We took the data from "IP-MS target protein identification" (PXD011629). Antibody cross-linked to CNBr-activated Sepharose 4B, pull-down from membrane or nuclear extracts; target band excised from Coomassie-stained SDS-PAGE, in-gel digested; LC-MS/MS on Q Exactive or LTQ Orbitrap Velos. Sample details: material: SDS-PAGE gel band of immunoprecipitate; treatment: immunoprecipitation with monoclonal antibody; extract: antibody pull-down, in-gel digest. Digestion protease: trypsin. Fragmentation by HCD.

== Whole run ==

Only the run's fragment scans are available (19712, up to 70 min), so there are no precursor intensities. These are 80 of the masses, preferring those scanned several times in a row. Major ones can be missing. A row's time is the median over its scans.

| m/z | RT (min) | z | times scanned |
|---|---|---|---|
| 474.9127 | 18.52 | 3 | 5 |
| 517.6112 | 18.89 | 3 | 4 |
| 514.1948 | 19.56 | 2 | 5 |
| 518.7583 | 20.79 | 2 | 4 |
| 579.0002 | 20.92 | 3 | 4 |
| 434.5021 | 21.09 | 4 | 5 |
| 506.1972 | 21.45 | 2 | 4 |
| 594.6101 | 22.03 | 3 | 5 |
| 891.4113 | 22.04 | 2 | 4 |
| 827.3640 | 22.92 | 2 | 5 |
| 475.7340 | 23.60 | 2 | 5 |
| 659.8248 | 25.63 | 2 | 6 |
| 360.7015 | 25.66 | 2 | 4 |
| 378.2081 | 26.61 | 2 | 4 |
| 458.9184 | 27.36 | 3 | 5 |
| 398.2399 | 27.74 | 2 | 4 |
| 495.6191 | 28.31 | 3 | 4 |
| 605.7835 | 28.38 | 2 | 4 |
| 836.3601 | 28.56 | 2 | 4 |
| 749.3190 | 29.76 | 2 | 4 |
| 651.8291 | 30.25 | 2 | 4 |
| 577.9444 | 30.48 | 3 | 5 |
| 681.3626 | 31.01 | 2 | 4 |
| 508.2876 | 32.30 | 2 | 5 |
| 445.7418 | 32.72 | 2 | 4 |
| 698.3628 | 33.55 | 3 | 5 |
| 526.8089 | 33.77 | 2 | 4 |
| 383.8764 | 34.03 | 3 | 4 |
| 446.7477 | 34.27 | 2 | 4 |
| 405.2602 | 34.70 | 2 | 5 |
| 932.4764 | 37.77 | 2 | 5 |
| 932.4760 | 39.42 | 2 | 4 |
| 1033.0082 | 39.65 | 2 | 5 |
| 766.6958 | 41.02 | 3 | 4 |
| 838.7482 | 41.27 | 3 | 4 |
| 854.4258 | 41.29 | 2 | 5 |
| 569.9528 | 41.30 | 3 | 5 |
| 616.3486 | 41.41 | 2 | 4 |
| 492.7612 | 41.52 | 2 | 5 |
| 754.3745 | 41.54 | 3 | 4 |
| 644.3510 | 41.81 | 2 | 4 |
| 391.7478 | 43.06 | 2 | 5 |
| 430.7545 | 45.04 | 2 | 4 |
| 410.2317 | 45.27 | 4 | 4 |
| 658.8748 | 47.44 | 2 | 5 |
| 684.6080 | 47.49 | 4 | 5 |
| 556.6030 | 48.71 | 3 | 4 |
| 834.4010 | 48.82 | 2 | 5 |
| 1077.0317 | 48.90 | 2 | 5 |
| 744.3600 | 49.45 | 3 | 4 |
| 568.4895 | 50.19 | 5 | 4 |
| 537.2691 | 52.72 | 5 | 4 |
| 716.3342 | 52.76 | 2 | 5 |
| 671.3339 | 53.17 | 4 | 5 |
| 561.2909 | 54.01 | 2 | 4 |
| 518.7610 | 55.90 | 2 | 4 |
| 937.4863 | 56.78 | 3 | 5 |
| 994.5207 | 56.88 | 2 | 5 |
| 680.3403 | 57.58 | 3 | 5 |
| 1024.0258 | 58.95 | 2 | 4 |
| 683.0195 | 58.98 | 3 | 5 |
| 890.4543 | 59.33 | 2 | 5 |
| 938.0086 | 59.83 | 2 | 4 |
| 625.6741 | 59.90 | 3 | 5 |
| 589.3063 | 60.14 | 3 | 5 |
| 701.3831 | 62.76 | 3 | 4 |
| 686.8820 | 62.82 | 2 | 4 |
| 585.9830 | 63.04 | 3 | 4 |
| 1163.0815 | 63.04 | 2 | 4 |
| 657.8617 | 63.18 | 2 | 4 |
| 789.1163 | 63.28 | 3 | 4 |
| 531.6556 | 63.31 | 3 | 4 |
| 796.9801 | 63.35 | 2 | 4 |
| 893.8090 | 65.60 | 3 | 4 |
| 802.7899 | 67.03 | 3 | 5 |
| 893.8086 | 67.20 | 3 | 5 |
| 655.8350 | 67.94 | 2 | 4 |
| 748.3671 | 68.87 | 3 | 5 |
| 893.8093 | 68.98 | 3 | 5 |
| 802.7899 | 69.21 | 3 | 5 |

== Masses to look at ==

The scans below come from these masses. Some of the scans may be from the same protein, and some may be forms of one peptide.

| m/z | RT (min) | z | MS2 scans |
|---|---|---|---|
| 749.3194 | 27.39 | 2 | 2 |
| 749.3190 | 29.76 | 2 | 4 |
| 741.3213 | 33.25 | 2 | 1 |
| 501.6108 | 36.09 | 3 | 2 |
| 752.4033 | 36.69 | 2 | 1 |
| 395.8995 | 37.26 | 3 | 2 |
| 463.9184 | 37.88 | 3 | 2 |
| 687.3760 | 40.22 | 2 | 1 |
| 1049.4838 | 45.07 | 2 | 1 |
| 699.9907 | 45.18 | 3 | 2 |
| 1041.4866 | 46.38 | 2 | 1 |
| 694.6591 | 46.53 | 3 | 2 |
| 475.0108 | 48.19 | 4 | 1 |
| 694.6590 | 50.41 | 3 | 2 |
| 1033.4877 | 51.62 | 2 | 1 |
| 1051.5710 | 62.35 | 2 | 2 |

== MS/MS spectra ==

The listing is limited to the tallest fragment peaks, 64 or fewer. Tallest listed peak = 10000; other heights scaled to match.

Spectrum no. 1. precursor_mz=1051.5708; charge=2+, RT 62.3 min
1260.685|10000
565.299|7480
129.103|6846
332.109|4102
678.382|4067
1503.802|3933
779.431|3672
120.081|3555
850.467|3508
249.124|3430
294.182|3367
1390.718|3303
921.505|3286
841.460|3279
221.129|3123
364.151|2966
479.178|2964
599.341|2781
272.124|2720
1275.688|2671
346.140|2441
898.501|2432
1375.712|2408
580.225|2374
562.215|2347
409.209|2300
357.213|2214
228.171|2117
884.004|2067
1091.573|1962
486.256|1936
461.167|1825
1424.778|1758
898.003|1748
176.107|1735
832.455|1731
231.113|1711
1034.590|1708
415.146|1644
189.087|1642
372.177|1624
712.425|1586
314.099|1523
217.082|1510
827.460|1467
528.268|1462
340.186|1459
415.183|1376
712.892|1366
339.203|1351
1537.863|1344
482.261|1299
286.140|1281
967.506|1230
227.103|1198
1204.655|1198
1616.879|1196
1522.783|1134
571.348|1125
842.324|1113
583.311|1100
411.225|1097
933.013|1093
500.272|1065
Annotated peaks:
y10: 1091.57
y11 +I: 1204.66
y12 +A: 1275.69
y13 +D: 1390.72
y14 +I: 1503.80
y15 +I: 1616.88
b2 +VK: 228.17
b3 +E: 357.21
b4 +E: 486.26
b5 +I: 599.34
b6 +I: 712.43
b7 +D: 827.46
b12: 1424.78
b12^2: 712.89
b13 +L: 1537.86
b15^2 +SG: 841.46
b16^2 +I: 898.00
b3-H2O: 339.20
b3-NH3: 340.19
b15-H2O^2: 832.46
b17-NH3^2: 933.01
a5: 571.35
int. EEI: 372.18
int. KEEI: 500.27
b16^2 13C: 898.50
Candidate peptides:
* VKEEIIDAIRQELSGISTT	99%
Source protein: Ena/VASP-like protein (EVL, Q9UI08, Homo sapiens)
Probable co-eluting peptide: FTDDTFDPELAATIGVDFK (2+), giving b2 249.12, y2 294.18, b3 364.15, y3 409.21, b4 479.18, y5 565.30, b5 580.23, y6 678.38, y7 779.43, b7 842.32, y8 850.47, y9 921.51, y10 1034.59, y12 1260.69, y13 1375.71, y14 1522.78

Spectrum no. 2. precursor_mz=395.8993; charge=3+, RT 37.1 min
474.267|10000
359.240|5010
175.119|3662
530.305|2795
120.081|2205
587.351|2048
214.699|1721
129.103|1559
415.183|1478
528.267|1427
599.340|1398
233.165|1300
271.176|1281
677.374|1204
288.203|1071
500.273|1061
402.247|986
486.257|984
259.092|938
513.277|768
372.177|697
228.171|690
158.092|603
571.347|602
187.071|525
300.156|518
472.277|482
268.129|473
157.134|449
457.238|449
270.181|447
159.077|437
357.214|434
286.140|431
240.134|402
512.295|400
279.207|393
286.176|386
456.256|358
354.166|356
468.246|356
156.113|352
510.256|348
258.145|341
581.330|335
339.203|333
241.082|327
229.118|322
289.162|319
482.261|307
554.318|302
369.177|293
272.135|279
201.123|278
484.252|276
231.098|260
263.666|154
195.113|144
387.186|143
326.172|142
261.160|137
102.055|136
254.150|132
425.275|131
Relative to scan 1, this peptide measures about 916.45 Da lighter. Shared peaks include scan 1's b2, b3, b4 and b5. Moved by the same mass: that scan's y10 to 175.12 (y1 here), y11 to 288.20 (y2 here), y12 to 359.24 (y3 here), y13 to 474.27 (y4 here), y14 to 587.35 (y5 here).
Annotated peaks:
y1 +R: 175.12
y2 +I: 288.20
y3 +A: 359.24
y4 +D: 474.27
y5 +I: 587.35
b2 +VK: 228.17
b3 +E: 357.21
b4 +E: 486.26
b5 +I: 599.34
y1-NH3: 158.09
y2-NH3: 271.18
y4-H2O: 456.26
y4-NH3: 457.24
b3-H2O: 339.20
b4-H2O: 468.25
b5-H2O: 581.33
a5: 571.35
int. DA-CO: 159.08
int. DA: 187.07
int. ID-CO: 201.12
int. ID: 229.12
int. EE-CO: 231.10
int. KE-H2O: 240.13
int. EE-H2O: 241.08
int. KE: 258.15
int. EE: 259.09
int. IDA: 300.16
int. EEI-H2O: 354.17
int. KEE-H2O: 369.18
int. EEI: 372.18
int. KEE: 387.19
int. KEEI: 500.27
imm E: 102.06
Candidate peptides:
* VKEEIIDAIR	98%
Source protein: Ena/VASP-like protein (EVL, Q9UI08, Homo sapiens)

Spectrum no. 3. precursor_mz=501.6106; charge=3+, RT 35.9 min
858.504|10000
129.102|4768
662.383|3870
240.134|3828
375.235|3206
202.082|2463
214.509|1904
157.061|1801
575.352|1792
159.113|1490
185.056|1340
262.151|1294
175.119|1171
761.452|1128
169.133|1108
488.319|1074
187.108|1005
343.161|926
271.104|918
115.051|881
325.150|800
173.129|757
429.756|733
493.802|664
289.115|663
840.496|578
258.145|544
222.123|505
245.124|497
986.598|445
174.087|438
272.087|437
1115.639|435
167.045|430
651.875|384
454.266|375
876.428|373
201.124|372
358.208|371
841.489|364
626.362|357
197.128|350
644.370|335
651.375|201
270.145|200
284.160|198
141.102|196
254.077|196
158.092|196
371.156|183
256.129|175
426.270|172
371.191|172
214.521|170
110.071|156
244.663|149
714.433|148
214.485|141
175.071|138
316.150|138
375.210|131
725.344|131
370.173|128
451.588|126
Annotated peaks:
y1 +R: 175.12
y2 +S: 262.15
y3 +L: 375.24
y4 +I: 488.32
y4^2: 244.66
y5 +S: 575.35
y6 +S: 662.38
y7 +V: 761.45
y8 +P: 858.50
y8^2: 429.76
y9 +K: 986.60
y9^2: 493.80
y10 +E: 1115.64
y12^2 +SV: 651.38
b2 +SN: 202.08
b3 +S: 289.12
y1-NH3: 158.09
y2-NH3: 245.12
y3-NH3: 358.21
y6-H2O: 644.37
y8-H2O: 840.50
b2-NH3: 185.06
b3-H2O: 271.10
b3-NH3: 272.09
b4-H2O: 370.17
b4-NH3: 371.16
b7-NH3: 725.34
a2: 174.09
int. SS-H2O: 157.06
int. SV-CO: 159.11
int. PV-CO: 169.13
int. SI-CO: 173.13
int. SS: 175.07
int. SV: 187.11
int. PV: 197.13
int. SI: 201.12
int. EK-H2O: 240.13
int. EK: 258.15
int. PVS: 284.16
int. SVE: 316.15
int. PVSS: 371.19
int. VEKP: 454.27
Candidate peptides:
* SNSVEKPVSSILSR	99%
Source protein: Ena/VASP-like protein (EVL, Q9UI08, Homo sapiens)

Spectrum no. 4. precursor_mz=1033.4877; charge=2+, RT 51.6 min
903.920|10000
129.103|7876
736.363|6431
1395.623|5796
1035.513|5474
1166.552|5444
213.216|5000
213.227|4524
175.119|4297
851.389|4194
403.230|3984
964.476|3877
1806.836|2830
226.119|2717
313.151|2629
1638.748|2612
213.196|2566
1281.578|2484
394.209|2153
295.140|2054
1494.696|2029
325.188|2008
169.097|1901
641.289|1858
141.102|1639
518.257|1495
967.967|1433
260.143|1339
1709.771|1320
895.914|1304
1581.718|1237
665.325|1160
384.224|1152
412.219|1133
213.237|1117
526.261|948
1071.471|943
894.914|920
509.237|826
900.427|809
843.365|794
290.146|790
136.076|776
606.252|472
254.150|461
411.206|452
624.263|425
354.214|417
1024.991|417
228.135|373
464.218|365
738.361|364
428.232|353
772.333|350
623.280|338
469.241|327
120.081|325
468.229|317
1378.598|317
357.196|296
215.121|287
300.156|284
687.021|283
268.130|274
Annotated peaks:
y1 +R: 175.12
y2 +D: 290.15
y3 +L: 403.23
y4 +D: 518.26
y5 +F: 665.33
y6 +A: 736.36
y7 +D: 851.39
y8 +L: 964.48
y9 +A: 1035.51
y10 +M: 1166.55
y11 +D: 1281.58
y11^2: 641.29
y12 +N: 1395.62
y13 +V: 1494.70
y14 +S: 1581.72
y15 +G: 1638.75
y16 +A: 1709.77
y17 +P: 1806.84
y17^2: 903.92
y18^2 +K: 967.97
b2 +MK: 260.14
b3 +P: 357.20
b4 +A: 428.23
b9: 900.43
y12-NH3: 1378.60
y17-H2O^2: 894.91
b4-NH3: 411.21
b5-NH3: 468.23
int. PA-CO: 141.10
int. PA: 169.10
int. PAG: 226.12
int. ALD: 300.16
int. PAGS: 313.15
int. KPAG: 354.21
int. PAGSV: 412.22
int. PAGSVN: 526.26
imm F: 120.08
Candidate peptides:
* MKPAGSVNDMALDAFDLDR	99%
Source protein: Ena/VASP-like protein (EVL, Q9UI08, Homo sapiens)

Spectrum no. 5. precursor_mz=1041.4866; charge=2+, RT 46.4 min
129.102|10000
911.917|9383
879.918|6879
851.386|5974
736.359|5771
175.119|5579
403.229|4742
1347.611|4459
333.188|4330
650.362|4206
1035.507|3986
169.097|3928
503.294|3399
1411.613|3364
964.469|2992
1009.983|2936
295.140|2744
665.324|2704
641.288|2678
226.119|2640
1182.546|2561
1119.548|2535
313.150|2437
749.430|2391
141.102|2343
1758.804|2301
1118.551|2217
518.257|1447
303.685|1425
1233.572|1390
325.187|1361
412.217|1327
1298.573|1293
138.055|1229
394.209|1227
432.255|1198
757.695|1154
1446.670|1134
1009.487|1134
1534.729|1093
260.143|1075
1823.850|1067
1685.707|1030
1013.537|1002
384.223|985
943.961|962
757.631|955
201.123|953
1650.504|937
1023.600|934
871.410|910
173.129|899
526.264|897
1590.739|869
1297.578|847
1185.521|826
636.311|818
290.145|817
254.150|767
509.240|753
Against scan 4, the neutral mass is about 16.00 Da heavier. Recurring here: that scan's y2, y3, y4, y5, y6, y7, y8 and y9. Shifted by that mass, divided by the ion's charge: scan 4's y10 to 1182.55, y11 to 1297.58, y12 to 1411.61, y17^2 to 911.92.
Annotated peaks:
y1 +R: 175.12
y2 +D: 290.15
y3 +L: 403.23
y4 +D: 518.26
y5 +F: 665.32
y6 +A: 736.36
y7 +D: 851.39
y8 +L: 964.47
y9 +A: 1035.51
y10 +M(+15.99): 1182.55
y11 +D: 1297.58
y12 +N: 1411.61
y17^2: 911.92
b2 +MK: 260.14
y10-CH4SO: 1118.55
y11-CH4SO: 1233.57
y12-CH4SO: 1347.61
y15-CH4SO: 1590.74
y17-CH4SO^2: 879.92
prec-CH4SO^2: 1009.49
int. PAG: 226.12
int. PAGS: 313.15
int. PAGSV: 412.22
int. PAGSVN: 526.26
y10-CH4SO 13C: 1119.55
y11 13C: 1298.57
Candidate peptides:
* MKPAGSVNDM(+15.99)ALDAFDLDR	98%
Source protein: Ena/VASP-like protein (EVL, Q9UI08, Homo sapiens)

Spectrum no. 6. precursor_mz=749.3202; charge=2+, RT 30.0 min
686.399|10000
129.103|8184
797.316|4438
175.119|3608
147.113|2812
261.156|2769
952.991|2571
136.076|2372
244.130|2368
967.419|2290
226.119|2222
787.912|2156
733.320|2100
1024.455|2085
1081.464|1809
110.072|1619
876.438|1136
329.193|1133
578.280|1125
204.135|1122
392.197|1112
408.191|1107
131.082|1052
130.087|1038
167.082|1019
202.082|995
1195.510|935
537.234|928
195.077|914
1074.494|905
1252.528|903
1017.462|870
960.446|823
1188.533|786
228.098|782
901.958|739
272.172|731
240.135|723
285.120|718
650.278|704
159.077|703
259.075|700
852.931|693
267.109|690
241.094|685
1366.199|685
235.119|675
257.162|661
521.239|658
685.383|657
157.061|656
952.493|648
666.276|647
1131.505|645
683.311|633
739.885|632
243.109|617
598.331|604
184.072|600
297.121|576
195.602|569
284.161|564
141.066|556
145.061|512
Annotated peaks:
y1 +K: 147.11
y2 +N: 261.16
y3 +M(+15.99): 408.19
y4 +E: 537.23
y5 +E: 666.28
y6 +M: 797.32
y8 +GL: 967.42
y9 +G: 1024.46
y10 +G: 1081.46
y12 +GG: 1195.51
y13 +G: 1252.53
b2 +AS: 159.08
y1-H2O: 129.10
y1-NH3: 130.09
y2-NH3: 244.13
y6-CH4SO: 733.32
y9-CH4SO: 960.45
y10-CH4SO: 1017.46
y11-CH4SO: 1074.49
y12-CH4SO: 1131.51
y13-CH4SO: 1188.53
b2-H2O: 141.07
b3-H2O: 228.10
b4-H2O: 285.12
b10-H2O: 683.31
a2: 131.08
int. SGG-H2O: 184.07
int. SGG: 202.08
Candidate peptides:
* ASSGGGGGGLMEEM(+15.99)NK	55%
* ASSGGGGGGLM(+15.99)EEMNK	40%
Source protein: Ena/VASP-like protein (EVL, Q9UI08, Homo sapiens)

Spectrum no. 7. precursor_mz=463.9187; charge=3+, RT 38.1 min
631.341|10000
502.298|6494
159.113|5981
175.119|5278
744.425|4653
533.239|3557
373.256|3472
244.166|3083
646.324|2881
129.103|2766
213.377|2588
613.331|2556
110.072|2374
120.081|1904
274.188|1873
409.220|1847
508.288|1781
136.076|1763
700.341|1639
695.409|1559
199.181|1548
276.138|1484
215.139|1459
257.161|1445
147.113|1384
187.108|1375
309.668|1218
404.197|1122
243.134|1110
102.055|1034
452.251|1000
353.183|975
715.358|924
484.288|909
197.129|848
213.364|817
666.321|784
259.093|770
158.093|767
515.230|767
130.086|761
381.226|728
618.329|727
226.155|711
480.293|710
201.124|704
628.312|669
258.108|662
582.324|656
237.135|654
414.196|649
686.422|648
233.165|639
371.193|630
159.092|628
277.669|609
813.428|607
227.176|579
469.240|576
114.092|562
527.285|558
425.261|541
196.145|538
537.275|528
Annotated peaks:
y1 +R: 175.12
y2 +V: 274.19
y3 +V: 373.26
y4 +E: 502.30
y5 +E: 631.34
y6 +L: 744.43
b2 +M(+15.99)K: 276.14
b3 +Q: 404.20
b4 +E: 533.24
b5 +I: 646.32
y1-NH3: 158.09
y2-NH3: 257.16
y4-H2O: 484.29
y5-H2O: 613.33
b4-CH4SO: 469.24
b4-H2O: 515.23
b5-CH4SO: 582.32
b5-H2O: 628.31
b6-CH4SO: 695.41
a5: 618.33
int. IL-CO: 199.18
int. EI-CO: 215.14
int. IL: 227.18
int. EI: 243.13
int. QE: 258.11
int. EE: 259.09
int. QEI-H2O: 353.18
int. QEI: 371.19
imm E: 102.06
Candidate peptides:
* M(+15.99)KQEILEEVVR	99%
Source protein: Ena/VASP-like protein (EVL, Q9UI08, Homo sapiens)

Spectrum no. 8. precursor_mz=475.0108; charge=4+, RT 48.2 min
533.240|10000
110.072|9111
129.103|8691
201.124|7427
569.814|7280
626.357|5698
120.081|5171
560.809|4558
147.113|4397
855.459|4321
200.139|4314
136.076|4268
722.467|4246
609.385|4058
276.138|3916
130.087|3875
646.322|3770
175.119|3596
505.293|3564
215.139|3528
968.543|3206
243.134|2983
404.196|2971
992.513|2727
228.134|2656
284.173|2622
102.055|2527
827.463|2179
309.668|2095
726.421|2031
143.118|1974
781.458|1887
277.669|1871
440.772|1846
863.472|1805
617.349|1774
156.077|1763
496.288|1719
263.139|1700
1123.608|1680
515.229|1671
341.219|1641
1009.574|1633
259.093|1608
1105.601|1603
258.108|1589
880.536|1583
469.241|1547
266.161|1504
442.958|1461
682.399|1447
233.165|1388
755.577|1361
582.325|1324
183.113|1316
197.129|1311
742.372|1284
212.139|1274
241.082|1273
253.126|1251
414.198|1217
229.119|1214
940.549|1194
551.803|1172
Relative to scan 7, this peptide measures about 507.28 Da heavier. Recurring here: that scan's b2, b3, b4 and b5. Shifted by that mass: that scan's y1 to 682.40 (y5 here), y3 to 880.54 (y7 here), y4 to 1009.57 (y8 here).
Annotated peaks:
y1 +K: 147.11
y2 +H: 284.17
y5 +REL: 682.40
y7 +VV: 880.54
y7^2: 440.77
y8 +E: 1009.57
y8^2: 505.29
y9^2 +E: 569.81
y10^2 +L: 626.36
b2 +M(+15.99)K: 276.14
b3 +Q: 404.20
b4 +E: 533.24
b5 +I: 646.32
y1-H2O: 129.10
y1-NH3: 130.09
y2-H2O: 266.16
y8-H2O^2: 496.29
y9-H2O^2: 560.81
y10-H2O^2: 617.35
b2-CH4SO: 212.14
b4-CH4SO: 469.24
b4-H2O: 515.23
b5-CH4SO: 582.33
int. EV-CO: 201.12
int. EI-CO: 215.14
int. EV: 229.12
int. EE-H2O: 241.08
int. EI: 243.13
int. QE: 258.11
int. EE: 259.09
imm E: 102.06
imm H: 110.07
Candidate peptides:
* M(+15.99)KQEILEEVVRELHK	99%
Source protein: Ena/VASP-like protein (EVL, Q9UI08, Homo sapiens)

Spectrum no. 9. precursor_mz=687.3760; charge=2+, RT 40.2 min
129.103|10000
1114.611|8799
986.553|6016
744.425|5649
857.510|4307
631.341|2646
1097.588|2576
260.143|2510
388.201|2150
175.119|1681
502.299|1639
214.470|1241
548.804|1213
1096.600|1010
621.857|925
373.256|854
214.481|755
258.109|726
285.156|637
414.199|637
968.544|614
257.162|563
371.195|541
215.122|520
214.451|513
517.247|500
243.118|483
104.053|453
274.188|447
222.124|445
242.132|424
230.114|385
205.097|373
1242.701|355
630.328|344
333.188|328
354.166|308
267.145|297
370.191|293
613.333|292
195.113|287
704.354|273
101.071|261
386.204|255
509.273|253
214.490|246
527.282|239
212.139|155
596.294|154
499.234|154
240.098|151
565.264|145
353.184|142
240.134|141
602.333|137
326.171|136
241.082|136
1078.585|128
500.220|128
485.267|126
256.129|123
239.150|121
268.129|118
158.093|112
Against scan 7, this peptide measures about 16.00 Da lighter. Shared peaks include scan 7's y1, y2, y3, y4, y5 and y6. Shifted by that mass: that scan's b2 to 260.14, b3 to 388.20, b4 to 517.25, b5 to 630.33.
Annotated peaks:
y1 +R: 175.12
y2 +V: 274.19
y3 +V: 373.26
y4 +E: 502.30
y5 +E: 631.34
y6 +L: 744.43
y7 +I: 857.51
y8 +E: 986.55
y9 +Q: 1114.61
y10 +K: 1242.70
y10^2: 621.86
b2 +MK: 260.14
b3 +Q: 388.20
b4 +E: 517.25
b5 +I: 630.33
y1-NH3: 158.09
y2-NH3: 257.16
y4-NH3: 485.27
y5-H2O: 613.33
y8-H2O: 968.54
y9-H2O: 1096.60
y9-NH3: 1097.59
y9-H2O^2: 548.80
b2-H2O: 242.13
b2-NH3: 243.12
b3-H2O: 370.19
b4-H2O: 499.23
b4-NH3: 500.22
a5: 602.33
int. QE-CO: 230.11
int. QE-H2O: 240.10
int. QE: 258.11
int. QEI-H2O: 353.18
int. QEI: 371.20
int. KQE: 386.20
imm Q: 101.07
imm M: 104.05
Candidate peptides:
* MKQEILEEVVR	99%
Source protein: Ena/VASP-like protein (EVL, Q9UI08, Homo sapiens)

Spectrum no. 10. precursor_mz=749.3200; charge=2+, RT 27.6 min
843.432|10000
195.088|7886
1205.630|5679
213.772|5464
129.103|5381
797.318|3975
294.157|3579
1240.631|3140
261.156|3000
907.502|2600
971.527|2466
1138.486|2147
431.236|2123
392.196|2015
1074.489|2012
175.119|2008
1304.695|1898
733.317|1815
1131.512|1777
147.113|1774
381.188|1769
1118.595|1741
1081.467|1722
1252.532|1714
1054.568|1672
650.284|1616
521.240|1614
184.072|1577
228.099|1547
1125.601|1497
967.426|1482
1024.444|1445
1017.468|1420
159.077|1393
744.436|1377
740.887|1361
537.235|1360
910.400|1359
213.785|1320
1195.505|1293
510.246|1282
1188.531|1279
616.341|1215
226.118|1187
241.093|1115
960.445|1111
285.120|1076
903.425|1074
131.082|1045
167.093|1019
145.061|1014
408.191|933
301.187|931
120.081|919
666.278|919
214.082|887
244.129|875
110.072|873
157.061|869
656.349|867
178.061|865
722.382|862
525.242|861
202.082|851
Annotated peaks:
y1 +K: 147.11
y2 +N: 261.16
y3 +M(+15.99): 408.19
y4 +E: 537.24
y5 +E: 666.28
y6 +M: 797.32
y7 +L: 910.40
y8 +G: 967.43
y9 +G: 1024.44
y10 +G: 1081.47
y11 +G: 1138.49
y12 +G: 1195.51
y13 +G: 1252.53
b2 +AS: 159.08
y1-H2O: 129.10
y2-NH3: 244.13
y6-CH4SO: 733.32
y8-CH4SO: 903.43
y9-CH4SO: 960.45
y10-CH4SO: 1017.47
y11-CH4SO: 1074.49
y12-CH4SO: 1131.51
y13-CH4SO: 1188.53
b3-H2O: 228.10
b4-H2O: 285.12
a2: 131.08
int. SGG-H2O: 184.07
int. SGG: 202.08
Candidate peptides:
* ASSGGGGGGLMEEM(+15.99)NK	55%
* ASSGGGGGGLM(+15.99)EEMNK	40%
Source protein: Ena/VASP-like protein (EVL, Q9UI08, Homo sapiens)
Probable co-eluting peptide: KQDAFYKEQLAR (2+), giving y1 175.12, y5 616.34, y6 744.44, y7 907.50, y8 1054.57, y9 1125.60, y10 1240.63

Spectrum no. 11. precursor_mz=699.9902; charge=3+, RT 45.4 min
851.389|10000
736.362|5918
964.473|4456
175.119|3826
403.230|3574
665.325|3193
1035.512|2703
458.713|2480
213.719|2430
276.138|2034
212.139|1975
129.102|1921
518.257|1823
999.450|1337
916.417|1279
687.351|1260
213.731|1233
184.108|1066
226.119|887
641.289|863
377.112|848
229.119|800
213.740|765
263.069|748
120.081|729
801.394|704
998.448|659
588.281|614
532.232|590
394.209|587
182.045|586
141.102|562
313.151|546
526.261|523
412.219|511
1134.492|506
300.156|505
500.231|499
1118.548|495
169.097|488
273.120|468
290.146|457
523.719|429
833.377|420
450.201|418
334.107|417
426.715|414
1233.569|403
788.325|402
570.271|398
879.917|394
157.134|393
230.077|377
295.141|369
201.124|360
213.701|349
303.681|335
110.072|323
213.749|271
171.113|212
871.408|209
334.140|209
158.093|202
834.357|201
Against scan 5, the neutral mass is about 15.99 Da heavier. The peaks in common include that scan's y2, y3, y4, y5, y6, y7, y8 and y9. Shifted by that mass: that scan's b2 to 276.14.
Annotated peaks:
y1 +R: 175.12
y2 +D: 290.15
y3 +L: 403.23
y4 +D: 518.26
y5 +F: 665.33
y6 +A: 736.36
y7 +D: 851.39
y8 +L: 964.47
y9 +A: 1035.51
b2 +M(+15.99)K: 276.14
b6: 588.28
b7 +V: 687.35
b8 +N: 801.39
b9 +D: 916.42
b9^2: 458.71
b10^2 +M(+15.99): 532.23
b11 +A: 1134.49
y1-NH3: 158.09
y2-NH3: 273.12
y7-H2O: 833.38
y7-NH3: 834.36
y10-CH4SO: 1118.55
y11-CH4SO: 1233.57
b2-CH4SO: 212.14
b6-H2O: 570.27
b9-NH3^2: 450.20
b10-CH4SO: 999.45
b10-NH3^2: 523.72
int. PA-CO: 141.10
int. PA: 169.10
int. LD-CO: 201.12
int. PAG: 226.12
int. LD: 229.12
int. ND: 230.08
int. DM(+15.99): 263.07
int. ALD: 300.16
int. PAGS: 313.15
int. DM(+15.99)A: 334.11
int. DAF: 334.14
int. NDM(+15.99): 377.11
int. PAGSV: 412.22
int. PAGSVN: 526.26
imm F: 120.08
Candidate peptides:
* M(+15.99)KPAGSVNDM(+15.99)ALDAFDLDR	98%
Source protein: Ena/VASP-like protein (EVL, Q9UI08, Homo sapiens)

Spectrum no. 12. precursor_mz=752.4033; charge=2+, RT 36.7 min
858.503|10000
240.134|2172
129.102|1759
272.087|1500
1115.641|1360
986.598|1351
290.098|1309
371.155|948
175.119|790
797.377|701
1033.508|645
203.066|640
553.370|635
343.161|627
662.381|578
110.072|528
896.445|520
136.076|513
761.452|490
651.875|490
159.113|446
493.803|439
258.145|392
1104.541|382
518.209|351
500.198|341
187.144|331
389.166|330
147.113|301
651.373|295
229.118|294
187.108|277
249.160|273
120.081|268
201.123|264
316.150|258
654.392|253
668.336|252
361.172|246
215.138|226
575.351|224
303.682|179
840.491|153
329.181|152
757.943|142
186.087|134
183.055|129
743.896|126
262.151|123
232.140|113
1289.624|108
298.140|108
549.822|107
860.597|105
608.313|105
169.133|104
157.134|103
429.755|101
Relative to scan 3, this peptide measures about 0.98 Da heavier. The peaks in common include that scan's y6, y7, y8, y8^2, y9, y9^2, y10 and y12^2. Moved by the same mass: scan 3's b2 to 203.07, b3 to 290.10.
Annotated peaks:
y1 +R: 175.12
y2 +S: 262.15
y5 +SIL: 575.35
y6 +S: 662.38
y7 +V: 761.45
y8 +P: 858.50
y8^2: 429.76
y9 +K: 986.60
y9^2: 493.80
y10 +E: 1115.64
y12^2 +SV: 651.37
b2 +SN(+0.98): 203.07
b3 +S: 290.10
b4 +V: 389.17
b5 +E: 518.21
y8-H2O: 840.49
b3-H2O: 272.09
b4-H2O: 371.16
b5-H2O: 500.20
a4: 361.17
prec-NH3^2: 743.90
int. SV-CO: 159.11
int. SV: 187.11
int. SI: 201.12
int. VE: 229.12
int. EK-H2O: 240.13
int. EK: 258.15
int. SVE-H2O: 298.14
int. SVE: 316.15
Candidate peptides:
* SN(+0.98)SVEKPVSSILSR	98%
Source protein: Ena/VASP-like protein (EVL, Q9UI08, Homo sapiens)

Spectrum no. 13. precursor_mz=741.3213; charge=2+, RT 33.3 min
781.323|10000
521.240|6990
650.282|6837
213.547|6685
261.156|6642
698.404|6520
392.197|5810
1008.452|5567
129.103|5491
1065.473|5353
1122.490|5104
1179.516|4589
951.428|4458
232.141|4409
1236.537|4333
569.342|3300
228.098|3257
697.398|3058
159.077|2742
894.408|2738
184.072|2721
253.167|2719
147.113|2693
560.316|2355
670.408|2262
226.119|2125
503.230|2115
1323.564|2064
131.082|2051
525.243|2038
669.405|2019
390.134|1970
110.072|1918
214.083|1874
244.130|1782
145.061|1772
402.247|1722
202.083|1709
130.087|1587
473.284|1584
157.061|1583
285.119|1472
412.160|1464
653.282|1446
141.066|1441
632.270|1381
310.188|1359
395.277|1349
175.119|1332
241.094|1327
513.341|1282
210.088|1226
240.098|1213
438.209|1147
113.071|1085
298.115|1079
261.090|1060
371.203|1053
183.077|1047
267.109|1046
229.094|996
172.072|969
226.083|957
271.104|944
Annotated peaks:
y1 +K: 147.11
y2 +N: 261.16
y3 +M: 392.20
y4 +E: 521.24
y5 +E: 650.28
y6 +M: 781.32
y7 +L: 894.41
y8 +G: 951.43
y9 +G: 1008.45
y10 +G: 1065.47
y11 +G: 1122.49
y12 +G: 1179.52
y13 +G: 1236.54
y14 +S: 1323.56
b2 +AS: 159.08
y1-H2O: 129.10
y1-NH3: 130.09
y2-NH3: 244.13
y4-H2O: 503.23
y5-H2O: 632.27
y14-H2O^2: 653.28
b2-H2O: 141.07
b3-H2O: 228.10
b4-H2O: 285.12
a2: 131.08
int. SG: 145.06
int. GGG: 172.07
int. SGG-H2O: 184.07
int. SGG: 202.08
int. GGGG: 229.09
int. ME: 261.09
int. MEE: 390.13
Candidate peptides:
* ASSGGGGGGLMEEMNK	99%
Source protein: Ena/VASP-like protein (EVL, Q9UI08, Homo sapiens)

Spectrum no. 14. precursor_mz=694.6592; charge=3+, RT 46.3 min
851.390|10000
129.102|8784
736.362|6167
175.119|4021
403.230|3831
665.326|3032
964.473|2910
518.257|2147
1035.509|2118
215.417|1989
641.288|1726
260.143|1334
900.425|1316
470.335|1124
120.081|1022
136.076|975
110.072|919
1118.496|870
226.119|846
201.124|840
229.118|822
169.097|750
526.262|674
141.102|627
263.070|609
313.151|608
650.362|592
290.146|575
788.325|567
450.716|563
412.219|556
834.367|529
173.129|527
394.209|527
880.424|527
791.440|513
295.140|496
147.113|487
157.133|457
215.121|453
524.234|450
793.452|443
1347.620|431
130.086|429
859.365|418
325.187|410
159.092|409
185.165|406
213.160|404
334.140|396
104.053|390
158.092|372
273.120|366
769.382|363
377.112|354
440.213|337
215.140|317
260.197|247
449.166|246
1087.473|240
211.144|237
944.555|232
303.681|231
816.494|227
Same neutral mass as scan 5, at another charge and at about the same time. Recurring here: scan 5's y2, y3, y4, y5, y6, y7, y8 and y9.
Annotated peaks:
y1 +R: 175.12
y2 +D: 290.15
y3 +L: 403.23
y4 +D: 518.26
y5 +F: 665.33
y6 +A: 736.36
y7 +D: 851.39
y8 +L: 964.47
y9 +A: 1035.51
b2 +MK: 260.14
b9: 900.43
b9^2: 450.72
b10^2 +M(+15.99): 524.23
b11 +A: 1118.50
y1-NH3: 158.09
y2-NH3: 273.12
y7-NH3: 834.37
y12-CH4SO: 1347.62
int. PA-CO: 141.10
int. PA: 169.10
int. LD-CO: 201.12
int. PAG: 226.12
int. LD: 229.12
int. DM(+15.99): 263.07
int. PAGS: 313.15
int. DAF: 334.14
int. NDM(+15.99): 377.11
int. PAGSV: 412.22
int. DAFD: 449.17
int. PAGSVN: 526.26
imm M: 104.05
imm F: 120.08
Candidate peptides:
* MKPAGSVNDM(+15.99)ALDAFDLDR	98%
Source protein: Ena/VASP-like protein (EVL, Q9UI08, Homo sapiens)

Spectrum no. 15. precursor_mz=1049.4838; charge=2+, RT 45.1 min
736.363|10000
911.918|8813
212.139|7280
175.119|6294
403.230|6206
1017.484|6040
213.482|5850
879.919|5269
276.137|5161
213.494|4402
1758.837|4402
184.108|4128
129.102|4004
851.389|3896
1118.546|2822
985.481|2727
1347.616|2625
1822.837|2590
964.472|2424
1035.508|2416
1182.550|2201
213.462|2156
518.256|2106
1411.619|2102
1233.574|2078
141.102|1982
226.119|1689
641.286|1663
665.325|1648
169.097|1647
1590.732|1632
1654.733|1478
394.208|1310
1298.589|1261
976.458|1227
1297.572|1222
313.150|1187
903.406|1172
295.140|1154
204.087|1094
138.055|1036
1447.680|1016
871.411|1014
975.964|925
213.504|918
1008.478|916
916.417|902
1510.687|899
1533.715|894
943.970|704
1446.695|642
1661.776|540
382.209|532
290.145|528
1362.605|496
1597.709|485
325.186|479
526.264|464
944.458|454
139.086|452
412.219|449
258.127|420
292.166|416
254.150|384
The same neutral mass as scan 11, in a different charge state and at about the same time. Shared peaks include scan 11's y2, y3, y4, y5, y6, y7, y8 and y9.
Annotated peaks:
y1 +R: 175.12
y2 +D: 290.15
y3 +L: 403.23
y4 +D: 518.26
y5 +F: 665.33
y6 +A: 736.36
y7 +D: 851.39
y8 +L: 964.47
y9 +A: 1035.51
y10 +M(+15.99): 1182.55
y11 +D: 1297.57
y12 +N: 1411.62
y13 +V: 1510.69
y14 +S: 1597.71
y15 +G: 1654.73
y17 +PA: 1822.84
y17^2: 911.92
y18^2 +K: 975.96
b2 +M(+15.99)K: 276.14
b9: 916.42
b13: 1362.61
y10-CH4SO: 1118.55
y11-CH4SO: 1233.57
y12-CH4SO: 1347.62
y13-CH4SO: 1446.70
y14-CH4SO: 1533.72
y15-CH4SO: 1590.73
y16-CH4SO: 1661.78
y17-CH4SO: 1758.84
y17-CH4SO^2: 879.92
y17-NH3^2: 903.41
y18-CH4SO^2: 943.97
b2-CH4SO: 212.14
b2-H2O: 258.13
prec-CH4SO^2: 1017.48
int. PA-CO: 141.10
int. PA: 169.10
int. PAG: 226.12
int. PAGS: 313.15
int. PAGSV: 412.22
int. PAGSVN: 526.26
y18^2 13C: 976.46
Candidate peptides:
* M(+15.99)KPAGSVNDM(+15.99)ALDAFDLDR	99%
Source protein: Ena/VASP-like protein (EVL, Q9UI08, Homo sapiens)

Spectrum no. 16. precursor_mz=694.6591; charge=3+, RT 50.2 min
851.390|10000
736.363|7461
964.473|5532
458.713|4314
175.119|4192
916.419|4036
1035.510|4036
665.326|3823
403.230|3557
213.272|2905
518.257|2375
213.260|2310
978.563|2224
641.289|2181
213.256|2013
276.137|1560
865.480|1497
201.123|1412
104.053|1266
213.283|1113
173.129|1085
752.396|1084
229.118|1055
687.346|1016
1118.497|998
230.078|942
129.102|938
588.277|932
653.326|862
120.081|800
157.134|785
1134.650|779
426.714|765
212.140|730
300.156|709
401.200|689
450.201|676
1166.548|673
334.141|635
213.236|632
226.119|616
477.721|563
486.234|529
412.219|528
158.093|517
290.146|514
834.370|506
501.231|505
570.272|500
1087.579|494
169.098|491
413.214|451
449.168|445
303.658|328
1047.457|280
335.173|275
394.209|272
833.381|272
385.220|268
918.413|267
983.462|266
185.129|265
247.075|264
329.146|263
Same precursor as scan 14, but 4 min later. A modification may sit on another residue here, which would move the fragments between the two sites. Shared peaks include scan 14's y2, y3, y4, y5, y6, y7, y8 and y9.
Annotated peaks:
y1 +R: 175.12
y2 +D: 290.15
y3 +L: 403.23
y4 +D: 518.26
y5 +F: 665.33
y6 +A: 736.36
y7 +D: 851.39
y8 +L: 964.47
y9 +A: 1035.51
y10 +M: 1166.55
y11^2 +D: 641.29
b2 +M(+15.99)K: 276.14
b6: 588.28
b7 +V: 687.35
b8^2 +N: 401.20
b9 +D: 916.42
b9^2: 458.71
b10 +M: 1047.46
b11 +A: 1118.50
y1-NH3: 158.09
y3-H2O: 385.22
y4-NH3: 501.23
y7-H2O: 833.38
y7-NH3: 834.37
b2-CH4SO: 212.14
b6-H2O: 570.27
b7-H2O^2: 335.17
b9-NH3^2: 450.20
b10-CH4SO: 983.46
int. AL-CO: 157.13
int. PA: 169.10
int. AL: 185.13
int. LD-CO: 201.12
int. PAG: 226.12
int. LD: 229.12
int. ND: 230.08
int. DM: 247.08
int. ALD: 300.16
int. VND: 329.15
int. DAF: 334.14
int. PAGSV: 412.22
int. DAFD: 449.17
imm M: 104.05
imm F: 120.08
Candidate peptides:
* M(+15.99)KPAGSVNDMALDAFDLDR	99%
Source protein: Ena/VASP-like protein (EVL, Q9UI08, Homo sapiens)

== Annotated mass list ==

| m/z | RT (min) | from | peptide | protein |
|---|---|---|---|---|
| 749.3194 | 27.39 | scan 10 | ASSGGGGGGLMEEM(+15.99)NK (site uncertain) | EVL |
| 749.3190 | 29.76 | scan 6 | ASSGGGGGGLMEEM(+15.99)NK (site uncertain) | EVL |
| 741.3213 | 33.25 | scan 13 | ASSGGGGGGLMEEMNK | EVL |
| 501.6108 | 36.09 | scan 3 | SNSVEKPVSSILSR | EVL |
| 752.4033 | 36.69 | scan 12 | SN(+0.98)SVEKPVSSILSR | EVL |
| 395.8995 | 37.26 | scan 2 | VKEEIIDAIR | EVL |
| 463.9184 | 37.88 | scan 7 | M(+15.99)KQEILEEVVR | EVL |
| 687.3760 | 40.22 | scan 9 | MKQEILEEVVR | EVL |
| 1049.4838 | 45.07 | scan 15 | M(+15.99)KPAGSVNDM(+15.99)ALDAFDLDR | EVL |
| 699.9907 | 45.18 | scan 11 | M(+15.99)KPAGSVNDM(+15.99)ALDAFDLDR | EVL |
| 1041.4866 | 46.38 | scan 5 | MKPAGSVNDM(+15.99)ALDAFDLDR | EVL |
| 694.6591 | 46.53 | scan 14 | MKPAGSVNDM(+15.99)ALDAFDLDR | EVL |
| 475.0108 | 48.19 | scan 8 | M(+15.99)KQEILEEVVRELHK | EVL |
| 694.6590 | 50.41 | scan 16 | M(+15.99)KPAGSVNDMALDAFDLDR | EVL |
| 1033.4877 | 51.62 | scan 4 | MKPAGSVNDMALDAFDLDR | EVL |
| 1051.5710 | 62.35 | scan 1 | VKEEIIDAIRQELSGISTT | EVL |

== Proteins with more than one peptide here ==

- Scans 1, 2, 3, 4, 5, 6, 7, 8, 9, 10, 11, 12, 13, 14, 15 and 16: 7 peptides of Ena/VASP-like protein (EVL, Q9UI08, Homo sapiens). These scans cover residues 258-273, 329-342 and 364-416 of its 416 residues.